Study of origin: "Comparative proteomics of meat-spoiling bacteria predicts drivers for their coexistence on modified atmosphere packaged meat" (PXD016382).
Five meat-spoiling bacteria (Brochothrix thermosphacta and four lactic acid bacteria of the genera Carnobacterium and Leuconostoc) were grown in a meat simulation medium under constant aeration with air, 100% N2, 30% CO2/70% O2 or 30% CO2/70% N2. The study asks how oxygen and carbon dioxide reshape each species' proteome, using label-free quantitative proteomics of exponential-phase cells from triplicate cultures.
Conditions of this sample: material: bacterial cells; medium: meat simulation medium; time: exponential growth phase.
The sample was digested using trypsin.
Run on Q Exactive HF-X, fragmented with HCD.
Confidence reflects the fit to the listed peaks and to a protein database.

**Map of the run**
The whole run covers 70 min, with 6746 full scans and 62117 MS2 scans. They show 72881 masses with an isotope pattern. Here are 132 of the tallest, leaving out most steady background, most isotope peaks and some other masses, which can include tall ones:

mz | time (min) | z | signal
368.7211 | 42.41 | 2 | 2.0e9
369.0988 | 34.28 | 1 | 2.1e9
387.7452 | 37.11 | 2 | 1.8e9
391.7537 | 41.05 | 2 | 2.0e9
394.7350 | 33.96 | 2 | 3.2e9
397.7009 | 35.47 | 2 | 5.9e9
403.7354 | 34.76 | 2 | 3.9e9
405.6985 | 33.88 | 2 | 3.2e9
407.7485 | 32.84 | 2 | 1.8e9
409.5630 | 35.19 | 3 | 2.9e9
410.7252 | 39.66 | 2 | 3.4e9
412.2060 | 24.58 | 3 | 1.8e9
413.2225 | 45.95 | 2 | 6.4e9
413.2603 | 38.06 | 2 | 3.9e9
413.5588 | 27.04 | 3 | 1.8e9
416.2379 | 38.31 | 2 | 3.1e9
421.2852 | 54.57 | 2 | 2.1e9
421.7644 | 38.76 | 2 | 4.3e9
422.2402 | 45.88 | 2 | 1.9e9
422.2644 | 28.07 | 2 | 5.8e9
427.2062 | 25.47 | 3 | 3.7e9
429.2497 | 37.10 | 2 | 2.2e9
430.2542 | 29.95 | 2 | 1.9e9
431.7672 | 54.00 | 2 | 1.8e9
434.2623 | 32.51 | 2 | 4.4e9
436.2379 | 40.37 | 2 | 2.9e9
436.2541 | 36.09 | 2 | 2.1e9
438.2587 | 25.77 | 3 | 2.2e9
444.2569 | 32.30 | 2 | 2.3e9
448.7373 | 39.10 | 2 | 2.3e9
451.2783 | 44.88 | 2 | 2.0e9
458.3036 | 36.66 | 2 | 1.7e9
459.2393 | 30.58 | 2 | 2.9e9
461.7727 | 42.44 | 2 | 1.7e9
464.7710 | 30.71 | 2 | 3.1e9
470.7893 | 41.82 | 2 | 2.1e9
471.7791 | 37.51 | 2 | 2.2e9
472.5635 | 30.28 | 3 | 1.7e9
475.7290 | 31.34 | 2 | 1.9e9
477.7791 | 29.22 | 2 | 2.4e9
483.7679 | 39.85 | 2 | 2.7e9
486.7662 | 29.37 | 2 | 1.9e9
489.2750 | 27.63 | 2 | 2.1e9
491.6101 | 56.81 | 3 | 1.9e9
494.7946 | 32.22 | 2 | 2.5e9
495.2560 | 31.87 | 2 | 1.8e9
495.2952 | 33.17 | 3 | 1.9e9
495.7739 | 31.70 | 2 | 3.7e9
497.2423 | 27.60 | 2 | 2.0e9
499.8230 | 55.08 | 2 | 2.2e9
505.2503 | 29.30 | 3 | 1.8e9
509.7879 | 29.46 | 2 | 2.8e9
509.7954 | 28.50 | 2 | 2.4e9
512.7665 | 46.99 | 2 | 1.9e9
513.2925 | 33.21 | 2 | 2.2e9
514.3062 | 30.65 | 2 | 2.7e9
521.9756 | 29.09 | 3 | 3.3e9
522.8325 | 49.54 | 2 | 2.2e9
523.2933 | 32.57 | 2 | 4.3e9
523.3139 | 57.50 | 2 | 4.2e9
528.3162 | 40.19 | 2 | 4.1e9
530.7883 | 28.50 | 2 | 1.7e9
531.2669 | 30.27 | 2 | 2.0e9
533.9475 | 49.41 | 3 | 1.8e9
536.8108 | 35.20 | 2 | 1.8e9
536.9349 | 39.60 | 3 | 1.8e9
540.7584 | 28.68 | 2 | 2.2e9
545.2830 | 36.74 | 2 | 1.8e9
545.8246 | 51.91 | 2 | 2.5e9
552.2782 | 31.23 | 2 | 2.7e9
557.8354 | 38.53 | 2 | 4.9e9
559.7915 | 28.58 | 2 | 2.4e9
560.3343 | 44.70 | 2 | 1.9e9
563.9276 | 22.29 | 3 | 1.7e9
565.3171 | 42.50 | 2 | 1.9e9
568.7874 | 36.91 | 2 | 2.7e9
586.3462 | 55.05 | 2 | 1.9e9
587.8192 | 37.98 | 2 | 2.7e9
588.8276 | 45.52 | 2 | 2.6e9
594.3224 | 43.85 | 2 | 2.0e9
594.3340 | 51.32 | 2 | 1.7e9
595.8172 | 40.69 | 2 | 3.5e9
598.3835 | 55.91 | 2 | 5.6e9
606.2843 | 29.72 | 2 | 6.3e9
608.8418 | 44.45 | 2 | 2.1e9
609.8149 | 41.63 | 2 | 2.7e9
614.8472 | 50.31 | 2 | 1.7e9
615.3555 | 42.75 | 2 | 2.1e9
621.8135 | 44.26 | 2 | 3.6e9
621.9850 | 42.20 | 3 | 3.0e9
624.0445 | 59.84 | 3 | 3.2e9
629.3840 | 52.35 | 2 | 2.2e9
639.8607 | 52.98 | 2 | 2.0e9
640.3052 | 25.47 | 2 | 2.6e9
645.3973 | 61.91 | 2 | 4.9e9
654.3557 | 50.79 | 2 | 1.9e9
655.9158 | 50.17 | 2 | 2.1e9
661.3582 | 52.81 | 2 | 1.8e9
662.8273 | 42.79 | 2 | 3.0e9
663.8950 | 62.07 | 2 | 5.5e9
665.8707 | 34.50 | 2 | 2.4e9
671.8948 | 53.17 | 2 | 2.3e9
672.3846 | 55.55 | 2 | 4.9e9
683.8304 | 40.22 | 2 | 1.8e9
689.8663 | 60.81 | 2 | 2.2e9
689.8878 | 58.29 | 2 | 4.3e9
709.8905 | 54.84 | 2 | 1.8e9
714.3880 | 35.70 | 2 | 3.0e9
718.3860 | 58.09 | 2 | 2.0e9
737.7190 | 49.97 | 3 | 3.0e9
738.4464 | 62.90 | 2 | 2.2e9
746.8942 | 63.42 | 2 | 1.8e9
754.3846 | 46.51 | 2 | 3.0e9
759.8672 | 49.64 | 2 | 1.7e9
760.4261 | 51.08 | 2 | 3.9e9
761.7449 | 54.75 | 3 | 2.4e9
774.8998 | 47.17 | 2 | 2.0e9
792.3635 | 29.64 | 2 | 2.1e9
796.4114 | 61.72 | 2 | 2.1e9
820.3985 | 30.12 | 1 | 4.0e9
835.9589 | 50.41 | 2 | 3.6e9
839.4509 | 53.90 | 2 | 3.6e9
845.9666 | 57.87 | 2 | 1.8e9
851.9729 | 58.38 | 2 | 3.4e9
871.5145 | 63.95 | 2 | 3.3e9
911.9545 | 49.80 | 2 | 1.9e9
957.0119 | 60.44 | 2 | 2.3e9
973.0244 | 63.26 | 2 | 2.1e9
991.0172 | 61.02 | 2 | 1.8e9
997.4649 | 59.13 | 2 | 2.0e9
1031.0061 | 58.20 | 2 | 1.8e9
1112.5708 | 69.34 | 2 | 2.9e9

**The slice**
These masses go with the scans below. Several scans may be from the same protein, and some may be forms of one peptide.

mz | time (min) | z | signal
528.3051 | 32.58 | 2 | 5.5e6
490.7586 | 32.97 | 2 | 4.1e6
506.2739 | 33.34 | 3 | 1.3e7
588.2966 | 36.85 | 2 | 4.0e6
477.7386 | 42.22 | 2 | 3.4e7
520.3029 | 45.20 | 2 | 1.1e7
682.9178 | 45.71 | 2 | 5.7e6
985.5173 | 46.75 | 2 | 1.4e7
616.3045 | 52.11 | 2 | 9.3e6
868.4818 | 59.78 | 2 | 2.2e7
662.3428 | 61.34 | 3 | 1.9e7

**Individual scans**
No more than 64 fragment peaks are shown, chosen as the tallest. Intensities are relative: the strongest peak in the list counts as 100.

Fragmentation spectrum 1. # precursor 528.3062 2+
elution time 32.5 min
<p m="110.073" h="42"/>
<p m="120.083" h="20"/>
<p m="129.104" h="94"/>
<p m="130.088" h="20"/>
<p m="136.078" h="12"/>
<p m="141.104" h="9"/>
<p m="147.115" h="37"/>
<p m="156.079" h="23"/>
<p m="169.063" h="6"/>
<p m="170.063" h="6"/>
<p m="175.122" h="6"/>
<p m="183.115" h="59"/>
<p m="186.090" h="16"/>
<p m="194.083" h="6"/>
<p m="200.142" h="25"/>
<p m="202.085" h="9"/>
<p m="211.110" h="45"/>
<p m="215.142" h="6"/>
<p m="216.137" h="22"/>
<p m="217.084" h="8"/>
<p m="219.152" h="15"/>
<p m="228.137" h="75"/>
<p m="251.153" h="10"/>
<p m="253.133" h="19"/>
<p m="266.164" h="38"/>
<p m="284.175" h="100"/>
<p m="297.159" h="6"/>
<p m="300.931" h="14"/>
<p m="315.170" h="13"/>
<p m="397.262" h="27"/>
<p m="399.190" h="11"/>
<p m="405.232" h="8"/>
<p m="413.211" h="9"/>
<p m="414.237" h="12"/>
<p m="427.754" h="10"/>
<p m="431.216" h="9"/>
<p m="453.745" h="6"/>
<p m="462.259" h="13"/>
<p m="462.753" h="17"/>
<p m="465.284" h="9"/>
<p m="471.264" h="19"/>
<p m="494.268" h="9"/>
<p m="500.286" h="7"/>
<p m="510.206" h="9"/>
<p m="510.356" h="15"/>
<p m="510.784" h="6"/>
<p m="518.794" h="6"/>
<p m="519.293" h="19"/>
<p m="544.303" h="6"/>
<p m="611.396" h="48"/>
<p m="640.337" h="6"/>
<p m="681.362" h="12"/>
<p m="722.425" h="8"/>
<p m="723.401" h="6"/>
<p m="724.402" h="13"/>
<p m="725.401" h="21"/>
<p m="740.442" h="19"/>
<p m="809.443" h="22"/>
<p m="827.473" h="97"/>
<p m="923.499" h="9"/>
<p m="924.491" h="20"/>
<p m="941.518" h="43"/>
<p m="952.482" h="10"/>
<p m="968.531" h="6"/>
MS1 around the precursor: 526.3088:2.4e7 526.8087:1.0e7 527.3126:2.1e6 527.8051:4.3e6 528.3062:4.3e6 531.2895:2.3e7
Suggested sequence: LNSETLIHK as its M+1 isotope
Match probability: 99%
Source protein: EAL domain-containing protein (CKN69_05685, A0A7Z8CYS3)
Peak assignments: {"110.07": "H immonium", "129.10": "y1-H2O", "130.09": "y1-NH3", "147.12": "y1", "200.14": "a2", "202.09": "int. NS", "211.11": "b2-NH3", "215.14": "int. TL", "217.08": "int. SE", "228.14": "b2", "251.15": "int. IH", "266.16": "y2-H2O", "284.18": "y2", "297.16": "b3-H2O", "315.17": "b3", "397.26": "y3", "405.23": "y7-H2O(2+)", "414.24": "y7(2+)", "431.22": "int. SETL", "462.26": "y8-H2O(2+)", "462.75": "y8-NH3(2+)", "471.26": "y8(2+)", "518.79": "p-H2O(2+)", "519.29": "p-NH3(2+)", "611.40": "y5", "640.34": "b6-H2O", "722.43": "y6-H2O", "740.44": "y6", "827.47": "y7", "923.50": "y8-H2O", "924.49": "y8-NH3", "941.52": "y8"}

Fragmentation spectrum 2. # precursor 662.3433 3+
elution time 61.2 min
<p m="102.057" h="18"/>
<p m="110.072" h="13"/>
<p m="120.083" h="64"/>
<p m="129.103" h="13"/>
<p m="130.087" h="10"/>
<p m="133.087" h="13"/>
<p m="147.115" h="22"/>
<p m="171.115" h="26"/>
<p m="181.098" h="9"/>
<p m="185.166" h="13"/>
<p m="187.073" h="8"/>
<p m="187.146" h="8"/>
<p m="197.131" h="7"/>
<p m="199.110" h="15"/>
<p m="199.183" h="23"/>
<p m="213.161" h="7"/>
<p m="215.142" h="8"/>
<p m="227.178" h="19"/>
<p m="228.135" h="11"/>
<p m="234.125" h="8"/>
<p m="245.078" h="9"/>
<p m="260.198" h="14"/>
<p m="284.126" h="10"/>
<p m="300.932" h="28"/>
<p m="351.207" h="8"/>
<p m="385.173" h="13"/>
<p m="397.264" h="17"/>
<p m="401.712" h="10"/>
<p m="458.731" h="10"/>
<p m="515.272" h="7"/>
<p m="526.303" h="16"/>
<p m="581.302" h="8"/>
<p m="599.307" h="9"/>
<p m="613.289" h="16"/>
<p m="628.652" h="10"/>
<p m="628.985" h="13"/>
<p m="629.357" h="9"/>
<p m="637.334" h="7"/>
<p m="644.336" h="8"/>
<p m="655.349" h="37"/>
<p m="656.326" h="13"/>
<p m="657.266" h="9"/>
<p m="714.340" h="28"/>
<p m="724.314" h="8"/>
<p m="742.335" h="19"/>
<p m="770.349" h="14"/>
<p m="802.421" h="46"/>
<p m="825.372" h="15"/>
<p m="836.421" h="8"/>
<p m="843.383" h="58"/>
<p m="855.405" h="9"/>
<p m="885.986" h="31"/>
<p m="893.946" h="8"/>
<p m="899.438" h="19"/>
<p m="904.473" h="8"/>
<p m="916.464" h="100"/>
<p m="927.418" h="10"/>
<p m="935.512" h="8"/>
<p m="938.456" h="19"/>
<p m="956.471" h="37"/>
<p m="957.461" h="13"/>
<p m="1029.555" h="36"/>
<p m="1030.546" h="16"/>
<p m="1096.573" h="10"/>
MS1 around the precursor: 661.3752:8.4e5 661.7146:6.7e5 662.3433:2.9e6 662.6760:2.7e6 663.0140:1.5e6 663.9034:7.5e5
Suggested sequence: TPGETLDELLNFEEHLK
Match probability: 98%
Source protein: HTH cro/C1-type domain-containing protein (CKN69_01030, A0A2R8A0J4)
Peak assignments: {"102.06": "E immonium", "110.07": "H immonium", "120.08": "F immonium", "129.10": "y1-H2O", "130.09": "y1-NH3", "147.12": "y1", "171.12": "a2", "181.10": "b2-H2O", "187.07": "int. GE", "187.15": "int. TL-CO", "197.13": "int. TL-H2O", "199.11": "b2", "199.18": "int. LL-CO", "215.14": "int. TL", "227.18": "int. LL", "228.14": "a3", "245.08": "int. DE", "260.20": "y2", "284.13": "int. PGE", "385.17": "b4", "397.26": "y3", "401.71": "y6(2+)", "458.73": "y7(2+)", "515.27": "y8(2+)", "526.30": "y4", "581.30": "b6-H2O", "599.31": "b6", "613.29": "int. PGETLD", "637.33": "y5-H2O", "655.35": "y5", "714.34": "b7", "802.42": "y6", "825.37": "b8-H2O", "843.38": "b8", "893.95": "y15(2+)", "899.44": "y7-NH3", "916.46": "y7", "938.46": "b9-H2O", "956.47": "b9", "1029.56": "y8"}

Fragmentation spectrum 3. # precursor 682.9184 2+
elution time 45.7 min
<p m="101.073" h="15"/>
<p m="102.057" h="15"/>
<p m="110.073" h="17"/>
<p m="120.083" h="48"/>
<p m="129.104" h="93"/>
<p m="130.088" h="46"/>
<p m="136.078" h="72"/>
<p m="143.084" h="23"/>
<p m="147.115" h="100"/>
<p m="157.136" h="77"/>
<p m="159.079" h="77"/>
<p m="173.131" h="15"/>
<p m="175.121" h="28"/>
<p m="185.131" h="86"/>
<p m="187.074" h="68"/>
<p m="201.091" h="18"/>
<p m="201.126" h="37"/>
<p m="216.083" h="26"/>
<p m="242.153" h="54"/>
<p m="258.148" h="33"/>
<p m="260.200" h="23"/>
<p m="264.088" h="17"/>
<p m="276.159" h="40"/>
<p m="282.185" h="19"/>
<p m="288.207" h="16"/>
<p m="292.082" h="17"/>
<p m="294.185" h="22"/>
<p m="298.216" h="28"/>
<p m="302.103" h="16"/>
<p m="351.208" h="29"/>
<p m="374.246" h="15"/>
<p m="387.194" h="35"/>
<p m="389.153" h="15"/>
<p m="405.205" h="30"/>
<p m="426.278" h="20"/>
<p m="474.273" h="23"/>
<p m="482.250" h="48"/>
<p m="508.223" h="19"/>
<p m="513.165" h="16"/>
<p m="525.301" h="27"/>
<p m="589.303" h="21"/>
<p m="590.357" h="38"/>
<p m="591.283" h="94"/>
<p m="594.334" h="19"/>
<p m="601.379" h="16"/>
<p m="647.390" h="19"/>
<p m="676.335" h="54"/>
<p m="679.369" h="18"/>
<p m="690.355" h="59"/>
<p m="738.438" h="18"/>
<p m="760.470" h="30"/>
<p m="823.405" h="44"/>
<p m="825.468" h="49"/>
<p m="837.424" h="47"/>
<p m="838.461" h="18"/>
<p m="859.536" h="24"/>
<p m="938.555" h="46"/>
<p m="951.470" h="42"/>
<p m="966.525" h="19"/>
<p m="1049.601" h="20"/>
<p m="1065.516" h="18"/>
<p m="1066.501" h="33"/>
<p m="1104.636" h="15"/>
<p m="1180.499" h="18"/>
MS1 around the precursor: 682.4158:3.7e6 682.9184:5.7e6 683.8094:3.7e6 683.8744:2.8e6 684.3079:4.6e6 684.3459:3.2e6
Suggested sequence: AIIQLSHNLNIK as its M+1 isotope
Match probability: 99%
Source protein: EAL domain-containing protein (CKN69_05685, A0A7Z8CYS3)
Peak assignments: {"101.07": "Q immonium", "110.07": "H immonium", "129.10": "y1-H2O", "130.09": "y1-NH3", "147.12": "y1", "157.14": "a2", "185.13": "b2", "260.20": "y2", "298.22": "b3", "374.25": "y3", "426.28": "b4", "525.30": "y9-NH3(2+)", "590.36": "y10(2+)", "601.38": "y5", "738.44": "y6", "825.47": "y7", "938.56": "y8", "1049.60": "y9-NH3", "1104.64": "b10"}

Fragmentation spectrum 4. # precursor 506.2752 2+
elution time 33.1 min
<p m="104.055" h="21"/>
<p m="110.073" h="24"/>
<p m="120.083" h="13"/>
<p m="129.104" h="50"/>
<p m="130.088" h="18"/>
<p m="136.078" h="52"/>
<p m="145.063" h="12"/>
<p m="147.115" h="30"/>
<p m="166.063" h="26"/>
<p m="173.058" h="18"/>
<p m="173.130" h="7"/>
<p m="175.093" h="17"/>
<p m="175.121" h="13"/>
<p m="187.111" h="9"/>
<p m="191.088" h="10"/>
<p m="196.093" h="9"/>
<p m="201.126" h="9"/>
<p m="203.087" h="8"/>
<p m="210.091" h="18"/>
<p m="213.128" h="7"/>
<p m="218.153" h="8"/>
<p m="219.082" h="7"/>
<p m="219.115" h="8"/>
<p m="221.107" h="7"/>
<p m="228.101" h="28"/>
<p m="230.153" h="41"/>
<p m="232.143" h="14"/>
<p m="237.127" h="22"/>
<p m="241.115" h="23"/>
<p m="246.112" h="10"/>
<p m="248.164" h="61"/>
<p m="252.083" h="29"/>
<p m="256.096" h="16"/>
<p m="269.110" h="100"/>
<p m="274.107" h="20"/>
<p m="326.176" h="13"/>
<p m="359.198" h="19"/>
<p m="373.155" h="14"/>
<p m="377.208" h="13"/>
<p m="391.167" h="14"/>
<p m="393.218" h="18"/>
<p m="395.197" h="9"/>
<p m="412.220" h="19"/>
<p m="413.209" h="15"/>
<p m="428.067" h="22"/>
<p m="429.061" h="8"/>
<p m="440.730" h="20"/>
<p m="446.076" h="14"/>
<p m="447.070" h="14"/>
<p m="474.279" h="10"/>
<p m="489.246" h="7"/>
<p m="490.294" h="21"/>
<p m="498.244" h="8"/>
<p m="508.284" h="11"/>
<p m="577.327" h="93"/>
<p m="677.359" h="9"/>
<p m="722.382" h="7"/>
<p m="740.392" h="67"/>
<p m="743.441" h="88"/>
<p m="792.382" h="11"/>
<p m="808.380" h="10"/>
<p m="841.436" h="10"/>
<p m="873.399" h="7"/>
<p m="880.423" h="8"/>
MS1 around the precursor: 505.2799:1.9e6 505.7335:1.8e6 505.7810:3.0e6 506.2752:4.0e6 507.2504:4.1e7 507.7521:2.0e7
Suggested sequence: MHPIDSIAK
Match probability: 30%
Source protein: HTH cro/C1-type domain-containing protein (CKN69_01030, A0A2R8A0J4), if the peptide is right
Peak assignments: {"104.06": "M immonium", "110.07": "H immonium", "130.09": "y1-NH3", "147.12": "y1", "201.13": "y2-NH3", "218.15": "y2", "241.12": "a2", "269.11": "b2", "743.44": "y7"}

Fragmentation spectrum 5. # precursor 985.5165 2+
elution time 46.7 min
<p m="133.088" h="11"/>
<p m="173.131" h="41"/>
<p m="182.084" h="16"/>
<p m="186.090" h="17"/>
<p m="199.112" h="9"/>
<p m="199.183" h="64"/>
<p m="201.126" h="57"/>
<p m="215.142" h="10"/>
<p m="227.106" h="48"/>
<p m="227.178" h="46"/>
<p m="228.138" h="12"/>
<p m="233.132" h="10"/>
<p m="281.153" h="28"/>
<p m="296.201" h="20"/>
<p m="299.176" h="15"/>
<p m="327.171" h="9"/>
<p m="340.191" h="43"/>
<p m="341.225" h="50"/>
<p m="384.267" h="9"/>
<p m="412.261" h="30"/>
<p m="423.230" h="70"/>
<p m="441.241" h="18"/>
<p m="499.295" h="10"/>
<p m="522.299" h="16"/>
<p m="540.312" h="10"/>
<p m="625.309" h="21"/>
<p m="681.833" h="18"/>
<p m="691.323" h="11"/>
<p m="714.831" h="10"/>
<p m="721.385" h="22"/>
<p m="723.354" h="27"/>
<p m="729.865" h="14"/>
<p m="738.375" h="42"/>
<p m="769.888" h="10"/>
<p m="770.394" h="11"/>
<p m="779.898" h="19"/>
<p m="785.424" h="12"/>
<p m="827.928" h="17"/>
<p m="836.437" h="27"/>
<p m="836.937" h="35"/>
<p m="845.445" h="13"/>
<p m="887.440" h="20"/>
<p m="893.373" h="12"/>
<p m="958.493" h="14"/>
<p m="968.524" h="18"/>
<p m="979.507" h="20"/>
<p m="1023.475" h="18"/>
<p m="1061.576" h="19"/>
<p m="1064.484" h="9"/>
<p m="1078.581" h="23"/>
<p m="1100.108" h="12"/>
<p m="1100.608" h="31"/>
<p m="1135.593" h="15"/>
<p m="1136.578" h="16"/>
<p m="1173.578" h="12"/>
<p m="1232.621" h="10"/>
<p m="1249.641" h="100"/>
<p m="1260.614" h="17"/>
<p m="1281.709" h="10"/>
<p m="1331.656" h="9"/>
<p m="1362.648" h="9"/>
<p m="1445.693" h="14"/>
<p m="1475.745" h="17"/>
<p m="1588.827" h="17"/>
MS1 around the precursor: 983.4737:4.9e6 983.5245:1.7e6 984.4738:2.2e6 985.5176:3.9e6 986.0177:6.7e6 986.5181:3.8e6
Suggested sequence: unknown

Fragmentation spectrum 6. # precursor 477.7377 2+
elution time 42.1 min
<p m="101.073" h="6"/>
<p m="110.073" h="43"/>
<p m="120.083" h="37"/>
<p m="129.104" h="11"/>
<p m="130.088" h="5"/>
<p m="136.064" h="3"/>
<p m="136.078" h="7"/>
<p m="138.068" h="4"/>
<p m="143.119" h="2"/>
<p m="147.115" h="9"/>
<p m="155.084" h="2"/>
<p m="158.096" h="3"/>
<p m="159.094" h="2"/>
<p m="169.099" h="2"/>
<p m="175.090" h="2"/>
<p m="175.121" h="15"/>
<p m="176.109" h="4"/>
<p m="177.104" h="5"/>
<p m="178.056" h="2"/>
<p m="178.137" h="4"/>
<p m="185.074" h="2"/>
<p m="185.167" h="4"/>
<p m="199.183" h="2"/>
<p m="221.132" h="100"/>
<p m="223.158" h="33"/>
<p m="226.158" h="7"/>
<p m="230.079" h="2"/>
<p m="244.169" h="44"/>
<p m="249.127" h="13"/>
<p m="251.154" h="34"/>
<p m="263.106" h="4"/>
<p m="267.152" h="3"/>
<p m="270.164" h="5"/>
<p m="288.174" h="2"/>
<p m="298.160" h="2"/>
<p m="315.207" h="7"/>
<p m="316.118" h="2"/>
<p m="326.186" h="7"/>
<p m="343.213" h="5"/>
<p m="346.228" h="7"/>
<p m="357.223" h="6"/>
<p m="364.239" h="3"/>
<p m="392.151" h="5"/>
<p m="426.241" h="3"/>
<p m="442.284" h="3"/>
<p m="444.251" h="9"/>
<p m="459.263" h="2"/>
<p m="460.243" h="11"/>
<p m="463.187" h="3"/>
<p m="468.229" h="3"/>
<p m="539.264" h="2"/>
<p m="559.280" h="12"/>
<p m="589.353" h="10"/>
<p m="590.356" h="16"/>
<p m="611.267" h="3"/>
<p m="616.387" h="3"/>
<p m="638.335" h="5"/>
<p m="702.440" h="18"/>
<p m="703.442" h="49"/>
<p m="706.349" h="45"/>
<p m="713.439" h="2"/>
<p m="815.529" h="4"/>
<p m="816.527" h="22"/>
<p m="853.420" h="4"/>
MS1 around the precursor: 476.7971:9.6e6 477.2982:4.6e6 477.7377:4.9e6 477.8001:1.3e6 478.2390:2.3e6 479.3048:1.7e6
Suggested sequence: TFFDEAPK
Match probability: 99%
Source protein: DUF2200 domain-containing protein (CKN69_05470, A0A7Z8D0S4)
Peak assignments: {"120.08": "F immonium", "129.10": "y1-H2O", "130.09": "y1-NH3", "147.12": "y1", "169.10": "int. AP", "221.13": "a2", "226.16": "y2-H2O", "244.17": "y2", "249.13": "b2", "263.11": "int. FD", "315.21": "y3", "316.12": "int. DEA", "392.15": "int. FDE", "426.24": "y4-H2O", "444.25": "y4", "463.19": "int. FDEA", "559.28": "y5", "706.35": "y6", "853.42": "y7"}
Looks chimeric with: HLIFVPAR, 2+, precursor 476.80. Ions: y1 175.12, b2 251.15, y3 343.21, b3 364.24, y4 442.28, y5 589.35, y6 702.44, y7 815.53

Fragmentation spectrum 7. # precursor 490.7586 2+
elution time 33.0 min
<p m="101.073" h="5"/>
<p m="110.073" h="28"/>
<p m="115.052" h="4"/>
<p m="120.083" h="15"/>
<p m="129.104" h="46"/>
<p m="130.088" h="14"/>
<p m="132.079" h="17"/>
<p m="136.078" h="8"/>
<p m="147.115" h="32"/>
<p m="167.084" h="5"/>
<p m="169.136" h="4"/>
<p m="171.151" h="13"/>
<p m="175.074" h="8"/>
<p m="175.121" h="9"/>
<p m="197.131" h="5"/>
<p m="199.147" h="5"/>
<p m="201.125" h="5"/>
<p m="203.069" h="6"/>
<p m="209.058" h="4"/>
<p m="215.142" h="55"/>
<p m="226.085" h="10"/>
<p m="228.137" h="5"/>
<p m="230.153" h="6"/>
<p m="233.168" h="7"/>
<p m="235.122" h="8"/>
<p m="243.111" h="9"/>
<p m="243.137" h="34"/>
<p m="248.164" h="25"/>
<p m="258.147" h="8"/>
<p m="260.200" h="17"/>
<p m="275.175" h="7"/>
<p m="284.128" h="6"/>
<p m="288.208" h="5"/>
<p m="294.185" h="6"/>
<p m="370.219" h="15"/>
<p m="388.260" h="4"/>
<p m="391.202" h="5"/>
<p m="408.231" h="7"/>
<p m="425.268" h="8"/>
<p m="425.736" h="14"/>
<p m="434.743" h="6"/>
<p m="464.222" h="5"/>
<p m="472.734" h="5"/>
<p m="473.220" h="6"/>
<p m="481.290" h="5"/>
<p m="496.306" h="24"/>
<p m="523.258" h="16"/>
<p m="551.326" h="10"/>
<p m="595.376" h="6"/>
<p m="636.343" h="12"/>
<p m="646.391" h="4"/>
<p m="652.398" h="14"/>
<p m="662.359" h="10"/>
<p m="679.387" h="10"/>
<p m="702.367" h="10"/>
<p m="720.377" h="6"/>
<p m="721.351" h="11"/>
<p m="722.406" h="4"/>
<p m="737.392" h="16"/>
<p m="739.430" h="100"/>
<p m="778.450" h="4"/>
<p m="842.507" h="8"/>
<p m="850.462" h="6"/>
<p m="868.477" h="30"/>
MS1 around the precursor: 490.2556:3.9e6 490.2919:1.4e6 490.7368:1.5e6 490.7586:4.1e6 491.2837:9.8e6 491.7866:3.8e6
Suggested sequence: NQTIDNFK as its M+1 isotope
Match probability: 90%
Source protein: HTH cro/C1-type domain-containing protein (CKN69_01030, A0A2R8A0J4)
Peak assignments: {"101.07": "Q immonium", "120.08": "F immonium", "129.10": "y1-H2O", "130.09": "y1-NH3", "147.12": "y1", "226.09": "b2-NH3", "243.11": "b2", "294.19": "y2", "391.20": "y3-NH3", "408.23": "y3", "523.26": "y4", "636.34": "y5", "737.39": "y6"}

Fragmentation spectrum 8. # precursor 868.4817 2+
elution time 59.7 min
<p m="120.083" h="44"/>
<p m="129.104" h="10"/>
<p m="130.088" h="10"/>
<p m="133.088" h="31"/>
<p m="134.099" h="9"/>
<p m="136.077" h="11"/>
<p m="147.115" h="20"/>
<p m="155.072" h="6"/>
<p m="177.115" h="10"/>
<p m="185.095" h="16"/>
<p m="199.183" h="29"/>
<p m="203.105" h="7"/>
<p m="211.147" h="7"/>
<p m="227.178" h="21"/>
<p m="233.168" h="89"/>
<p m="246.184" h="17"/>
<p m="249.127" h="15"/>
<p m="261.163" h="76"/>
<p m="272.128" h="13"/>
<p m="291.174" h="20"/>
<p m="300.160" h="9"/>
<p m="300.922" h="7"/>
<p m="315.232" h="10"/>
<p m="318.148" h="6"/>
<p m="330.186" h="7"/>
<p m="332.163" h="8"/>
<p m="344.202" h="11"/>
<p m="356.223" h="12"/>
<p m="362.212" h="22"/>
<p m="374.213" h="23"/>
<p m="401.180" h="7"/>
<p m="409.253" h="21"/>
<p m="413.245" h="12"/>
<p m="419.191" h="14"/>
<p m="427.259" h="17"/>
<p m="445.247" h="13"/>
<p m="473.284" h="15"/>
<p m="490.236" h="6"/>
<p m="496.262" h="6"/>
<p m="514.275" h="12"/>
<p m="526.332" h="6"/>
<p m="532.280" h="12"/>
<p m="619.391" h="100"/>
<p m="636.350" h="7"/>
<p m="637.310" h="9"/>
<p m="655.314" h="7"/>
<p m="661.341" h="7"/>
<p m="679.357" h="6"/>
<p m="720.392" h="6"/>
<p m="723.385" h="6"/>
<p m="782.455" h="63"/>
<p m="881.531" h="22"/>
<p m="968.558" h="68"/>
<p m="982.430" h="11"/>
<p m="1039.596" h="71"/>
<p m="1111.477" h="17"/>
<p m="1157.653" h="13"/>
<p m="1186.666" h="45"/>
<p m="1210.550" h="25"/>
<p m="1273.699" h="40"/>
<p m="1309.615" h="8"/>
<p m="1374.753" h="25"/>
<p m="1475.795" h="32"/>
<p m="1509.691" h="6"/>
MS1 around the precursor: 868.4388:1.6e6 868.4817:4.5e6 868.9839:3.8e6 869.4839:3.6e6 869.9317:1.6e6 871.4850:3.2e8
Suggested sequence: IFTTSFASVYPLYVK
Match probability: 99%
Source protein: DUF2200 domain-containing protein (CKN69_05470, A0A7Z8D0S4)
Peak assignments: {"120.08": "F immonium", "129.10": "y1-H2O", "130.09": "y1-NH3", "136.08": "Y immonium", "147.12": "y1", "185.10": "int. TT-H2O", "203.11": "int. TT", "211.15": "int. PL", "233.17": "a2", "246.18": "y2", "249.13": "int. FT", "261.16": "b2", "344.20": "b3-H2O", "362.21": "b3", "374.21": "int. YPL", "409.25": "y3", "445.25": "b4-H2O", "473.28": "int. VYPL", "532.28": "b5-H2O", "619.39": "y5", "679.36": "b6-H2O", "782.46": "y6", "881.53": "y7", "968.56": "y8", "1039.60": "y9", "1186.67": "y10", "1273.70": "y11", "1374.75": "y12", "1475.80": "y13"}
Looks chimeric with: LIEAVVETDEDLMMK, 2+, precursor 868.44. Ions: b2 227.18, b3 356.22, b4 427.26, b5 526.33, y5 637.31, y8 982.43, y9 1111.48, y10 1210.55, y11 1309.62, y13 1509.69

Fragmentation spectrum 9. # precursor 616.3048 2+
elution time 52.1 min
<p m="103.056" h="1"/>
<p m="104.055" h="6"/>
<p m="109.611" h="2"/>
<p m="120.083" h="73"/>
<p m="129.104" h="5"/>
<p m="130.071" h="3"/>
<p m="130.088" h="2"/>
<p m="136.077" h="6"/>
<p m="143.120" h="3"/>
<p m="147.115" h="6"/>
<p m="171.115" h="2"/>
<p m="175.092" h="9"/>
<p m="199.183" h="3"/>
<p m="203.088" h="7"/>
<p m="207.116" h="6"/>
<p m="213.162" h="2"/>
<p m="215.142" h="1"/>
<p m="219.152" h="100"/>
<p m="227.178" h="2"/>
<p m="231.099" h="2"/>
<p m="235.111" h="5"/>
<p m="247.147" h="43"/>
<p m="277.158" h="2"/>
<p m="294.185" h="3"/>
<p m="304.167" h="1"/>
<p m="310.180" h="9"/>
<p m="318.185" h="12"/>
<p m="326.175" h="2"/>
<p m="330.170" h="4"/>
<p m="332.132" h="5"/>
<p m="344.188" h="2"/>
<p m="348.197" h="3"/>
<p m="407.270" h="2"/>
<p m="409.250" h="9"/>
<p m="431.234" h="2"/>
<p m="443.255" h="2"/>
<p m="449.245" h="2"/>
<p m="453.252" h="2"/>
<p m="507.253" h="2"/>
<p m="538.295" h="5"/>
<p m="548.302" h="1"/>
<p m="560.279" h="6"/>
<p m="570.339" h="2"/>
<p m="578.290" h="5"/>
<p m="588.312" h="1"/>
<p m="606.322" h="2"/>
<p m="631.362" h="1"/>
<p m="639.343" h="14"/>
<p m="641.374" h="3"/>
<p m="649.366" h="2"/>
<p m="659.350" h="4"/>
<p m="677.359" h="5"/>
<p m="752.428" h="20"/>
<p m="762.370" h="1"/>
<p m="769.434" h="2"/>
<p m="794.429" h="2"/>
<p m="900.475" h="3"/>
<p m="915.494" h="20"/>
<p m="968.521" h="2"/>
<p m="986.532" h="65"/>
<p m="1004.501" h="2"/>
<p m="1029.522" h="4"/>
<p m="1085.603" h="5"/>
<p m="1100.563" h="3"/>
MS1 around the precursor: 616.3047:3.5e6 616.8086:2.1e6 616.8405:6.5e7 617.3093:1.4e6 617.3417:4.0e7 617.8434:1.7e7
Suggested sequence: MAEMQAYLFK
Match probability: 99%
Source protein: EAL domain-containing protein (CKN69_05685, A0A7Z8CYS3)
Peak assignments: {"104.06": "M immonium", "120.08": "F immonium", "129.10": "y1-H2O", "130.09": "y1-NH3", "136.08": "Y immonium", "147.12": "y1", "175.09": "a2", "203.09": "b2", "277.16": "y2-NH3", "294.19": "y2", "332.13": "b3", "348.20": "int. AYL", "407.27": "y3", "570.34": "y4", "641.37": "y5", "769.43": "y6", "900.48": "y7", "1029.52": "y8", "1100.56": "y9"}
Looks chimeric with: FVAYLTEVYK, 2+, precursor 616.84. Ions: b2 247.15, y2 310.18, b3 318.19, y3 409.25, y4 538.30, y5 639.34, y6 752.43, y7 915.49, y8 986.53, y9 1085.60

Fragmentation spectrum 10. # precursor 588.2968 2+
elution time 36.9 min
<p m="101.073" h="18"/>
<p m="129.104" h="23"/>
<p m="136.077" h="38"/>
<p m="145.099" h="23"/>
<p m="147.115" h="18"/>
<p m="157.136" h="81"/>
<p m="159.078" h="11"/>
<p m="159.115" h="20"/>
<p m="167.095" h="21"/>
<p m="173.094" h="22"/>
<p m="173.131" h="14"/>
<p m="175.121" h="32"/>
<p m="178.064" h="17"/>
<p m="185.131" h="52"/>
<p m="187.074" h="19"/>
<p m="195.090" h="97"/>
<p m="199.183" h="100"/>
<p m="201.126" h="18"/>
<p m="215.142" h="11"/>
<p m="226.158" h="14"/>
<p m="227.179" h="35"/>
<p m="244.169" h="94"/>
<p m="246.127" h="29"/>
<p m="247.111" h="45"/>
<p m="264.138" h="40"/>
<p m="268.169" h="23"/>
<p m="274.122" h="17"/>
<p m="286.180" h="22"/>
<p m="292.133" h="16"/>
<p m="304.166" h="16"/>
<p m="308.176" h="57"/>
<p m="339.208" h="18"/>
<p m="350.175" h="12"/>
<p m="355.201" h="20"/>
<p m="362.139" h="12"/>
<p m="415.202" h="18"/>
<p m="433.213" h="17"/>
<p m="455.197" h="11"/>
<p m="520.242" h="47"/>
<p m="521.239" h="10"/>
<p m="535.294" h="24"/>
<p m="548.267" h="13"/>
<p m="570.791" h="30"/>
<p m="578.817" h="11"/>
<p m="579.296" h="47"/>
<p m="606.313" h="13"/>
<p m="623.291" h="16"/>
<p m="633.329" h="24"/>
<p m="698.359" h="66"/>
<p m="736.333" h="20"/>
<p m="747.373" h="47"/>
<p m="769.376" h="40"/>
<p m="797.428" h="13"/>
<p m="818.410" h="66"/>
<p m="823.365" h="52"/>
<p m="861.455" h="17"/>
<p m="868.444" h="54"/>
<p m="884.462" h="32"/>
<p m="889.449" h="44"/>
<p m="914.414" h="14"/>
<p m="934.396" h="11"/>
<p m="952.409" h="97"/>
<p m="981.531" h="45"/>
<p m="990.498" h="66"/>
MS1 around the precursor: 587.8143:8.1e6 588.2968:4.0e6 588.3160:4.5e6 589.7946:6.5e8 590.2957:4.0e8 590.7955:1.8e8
Suggested sequence: QYSVYYQPK
Match probability: 99%
Source protein: EAL domain-containing protein (CKN69_05685, A0A7Z8CYS3)
Peak assignments: {"101.07": "a1", "129.10": "y1-H2O", "136.08": "Y immonium", "147.12": "y1", "226.16": "y2-H2O", "244.17": "y2", "264.14": "a2", "274.12": "b2-H2O", "292.13": "b2", "350.18": "int. YSV", "355.20": "y3-NH3", "362.14": "b3-NH3", "455.20": "int. YYQ", "535.29": "y4", "579.30": "p-H2O(2+)", "623.29": "b5-H2O", "698.36": "y5", "797.43": "y6", "884.46": "y7", "914.41": "b7-H2O"}
Looks chimeric with: ALTAANLSEER, 2+, precursor 587.81. Ions: y1 175.12, b2 185.13, b3 286.18, y2 304.17, y3 433.21, y4 520.24, y5 633.33, y6 747.37, y7 818.41, y8 889.45, y9 990.50

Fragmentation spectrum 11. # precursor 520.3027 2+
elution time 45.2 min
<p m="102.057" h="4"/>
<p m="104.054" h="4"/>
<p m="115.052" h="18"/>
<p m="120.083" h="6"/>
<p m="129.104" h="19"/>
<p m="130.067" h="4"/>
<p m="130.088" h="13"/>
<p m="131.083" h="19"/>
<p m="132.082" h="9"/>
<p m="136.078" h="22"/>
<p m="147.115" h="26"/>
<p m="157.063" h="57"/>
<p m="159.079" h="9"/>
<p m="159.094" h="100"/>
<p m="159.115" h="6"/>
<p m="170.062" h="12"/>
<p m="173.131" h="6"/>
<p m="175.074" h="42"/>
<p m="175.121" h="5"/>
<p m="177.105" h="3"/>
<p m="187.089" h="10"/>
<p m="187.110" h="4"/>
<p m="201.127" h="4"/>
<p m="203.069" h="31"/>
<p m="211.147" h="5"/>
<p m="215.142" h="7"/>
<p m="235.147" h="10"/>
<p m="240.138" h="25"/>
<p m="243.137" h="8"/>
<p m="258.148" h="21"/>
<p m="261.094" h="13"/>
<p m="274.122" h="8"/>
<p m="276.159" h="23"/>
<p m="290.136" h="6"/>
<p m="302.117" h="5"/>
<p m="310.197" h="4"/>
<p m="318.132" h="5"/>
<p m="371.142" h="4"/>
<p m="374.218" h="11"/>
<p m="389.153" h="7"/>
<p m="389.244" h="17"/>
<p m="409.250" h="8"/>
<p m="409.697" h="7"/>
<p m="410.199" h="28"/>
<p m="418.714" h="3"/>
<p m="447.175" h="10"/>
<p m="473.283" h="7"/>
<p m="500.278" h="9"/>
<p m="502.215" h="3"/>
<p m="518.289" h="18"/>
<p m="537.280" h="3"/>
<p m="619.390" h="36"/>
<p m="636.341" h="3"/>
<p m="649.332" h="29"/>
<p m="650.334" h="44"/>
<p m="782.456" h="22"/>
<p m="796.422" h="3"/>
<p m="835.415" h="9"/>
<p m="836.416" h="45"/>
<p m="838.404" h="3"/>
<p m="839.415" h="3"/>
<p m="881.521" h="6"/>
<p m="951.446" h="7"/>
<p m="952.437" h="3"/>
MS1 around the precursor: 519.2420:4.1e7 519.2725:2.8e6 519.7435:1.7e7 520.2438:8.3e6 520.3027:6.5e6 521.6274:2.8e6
Compared with scan 8, the neutral mass is about 696.36 Da lighter. Shared peaks include scan 8's y1, y3, y5, y6 and y7.
Suggested sequence: ASVYPLYVK
Match probability: 99%
Source protein: DUF2200 domain-containing protein (CKN69_05470, A0A7Z8D0S4)
Peak assignments: {"129.10": "y1-H2O", "130.09": "y1-NH3", "131.08": "a2", "136.08": "Y immonium", "147.12": "y1", "159.08": "b2", "240.14": "b3-H2O", "258.15": "b3", "310.20": "y5(2+)", "409.25": "y3", "473.28": "int. VYPL", "537.28": "int. YPLY", "619.39": "y5", "782.46": "y6", "881.52": "y7"}

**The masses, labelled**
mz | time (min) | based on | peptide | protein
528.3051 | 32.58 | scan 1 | LNSETLIHK as its M+1 isotope | EAL domain-containing protein (A0A7Z8CYS3)
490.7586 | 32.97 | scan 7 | NQTIDNFK as its M+1 isotope | HTH cro/C1-type domain-containing protein (A0A2R8A0J4)
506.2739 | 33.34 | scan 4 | MHPIDSIAK (only a guess) | HTH cro/C1-type domain-containing protein (A0A2R8A0J4), if the peptide is right
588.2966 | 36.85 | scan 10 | QYSVYYQPK | EAL domain-containing protein (A0A7Z8CYS3)
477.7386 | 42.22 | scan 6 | TFFDEAPK | DUF2200 domain-containing protein (A0A7Z8D0S4)
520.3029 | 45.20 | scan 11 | ASVYPLYVK | DUF2200 domain-containing protein (A0A7Z8D0S4)
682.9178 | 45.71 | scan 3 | AIIQLSHNLNIK as its M+1 isotope | EAL domain-containing protein (A0A7Z8CYS3)
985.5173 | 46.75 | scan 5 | not assigned | -
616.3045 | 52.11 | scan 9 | MAEMQAYLFK | EAL domain-containing protein (A0A7Z8CYS3)
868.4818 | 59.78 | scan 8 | IFTTSFASVYPLYVK | DUF2200 domain-containing protein (A0A7Z8D0S4)
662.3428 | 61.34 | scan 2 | TPGETLDELLNFEEHLK | HTH cro/C1-type domain-containing protein (A0A2R8A0J4)

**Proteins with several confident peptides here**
- Scans 1, 3, 9 and 10: 4 peptides of EAL domain-containing protein (CKN69_05685, A0A7Z8CYS3). These scans cover residues 18-26, 65-74, 80-88 and 199-210 of its 262 residues.
- Scans 2 and 7: 2 peptides of HTH cro/C1-type domain-containing protein (CKN69_01030, A0A2R8A0J4). These scans cover residues 36-43 and 57-73 of its 76 residues. Scan 4 may belong here too.
- Scans 6, 8 and 11: 3 peptides of DUF2200 domain-containing protein (CKN69_05470, A0A7Z8D0S4). These scans cover residues 6-20 and 59-66 of its 117 residues.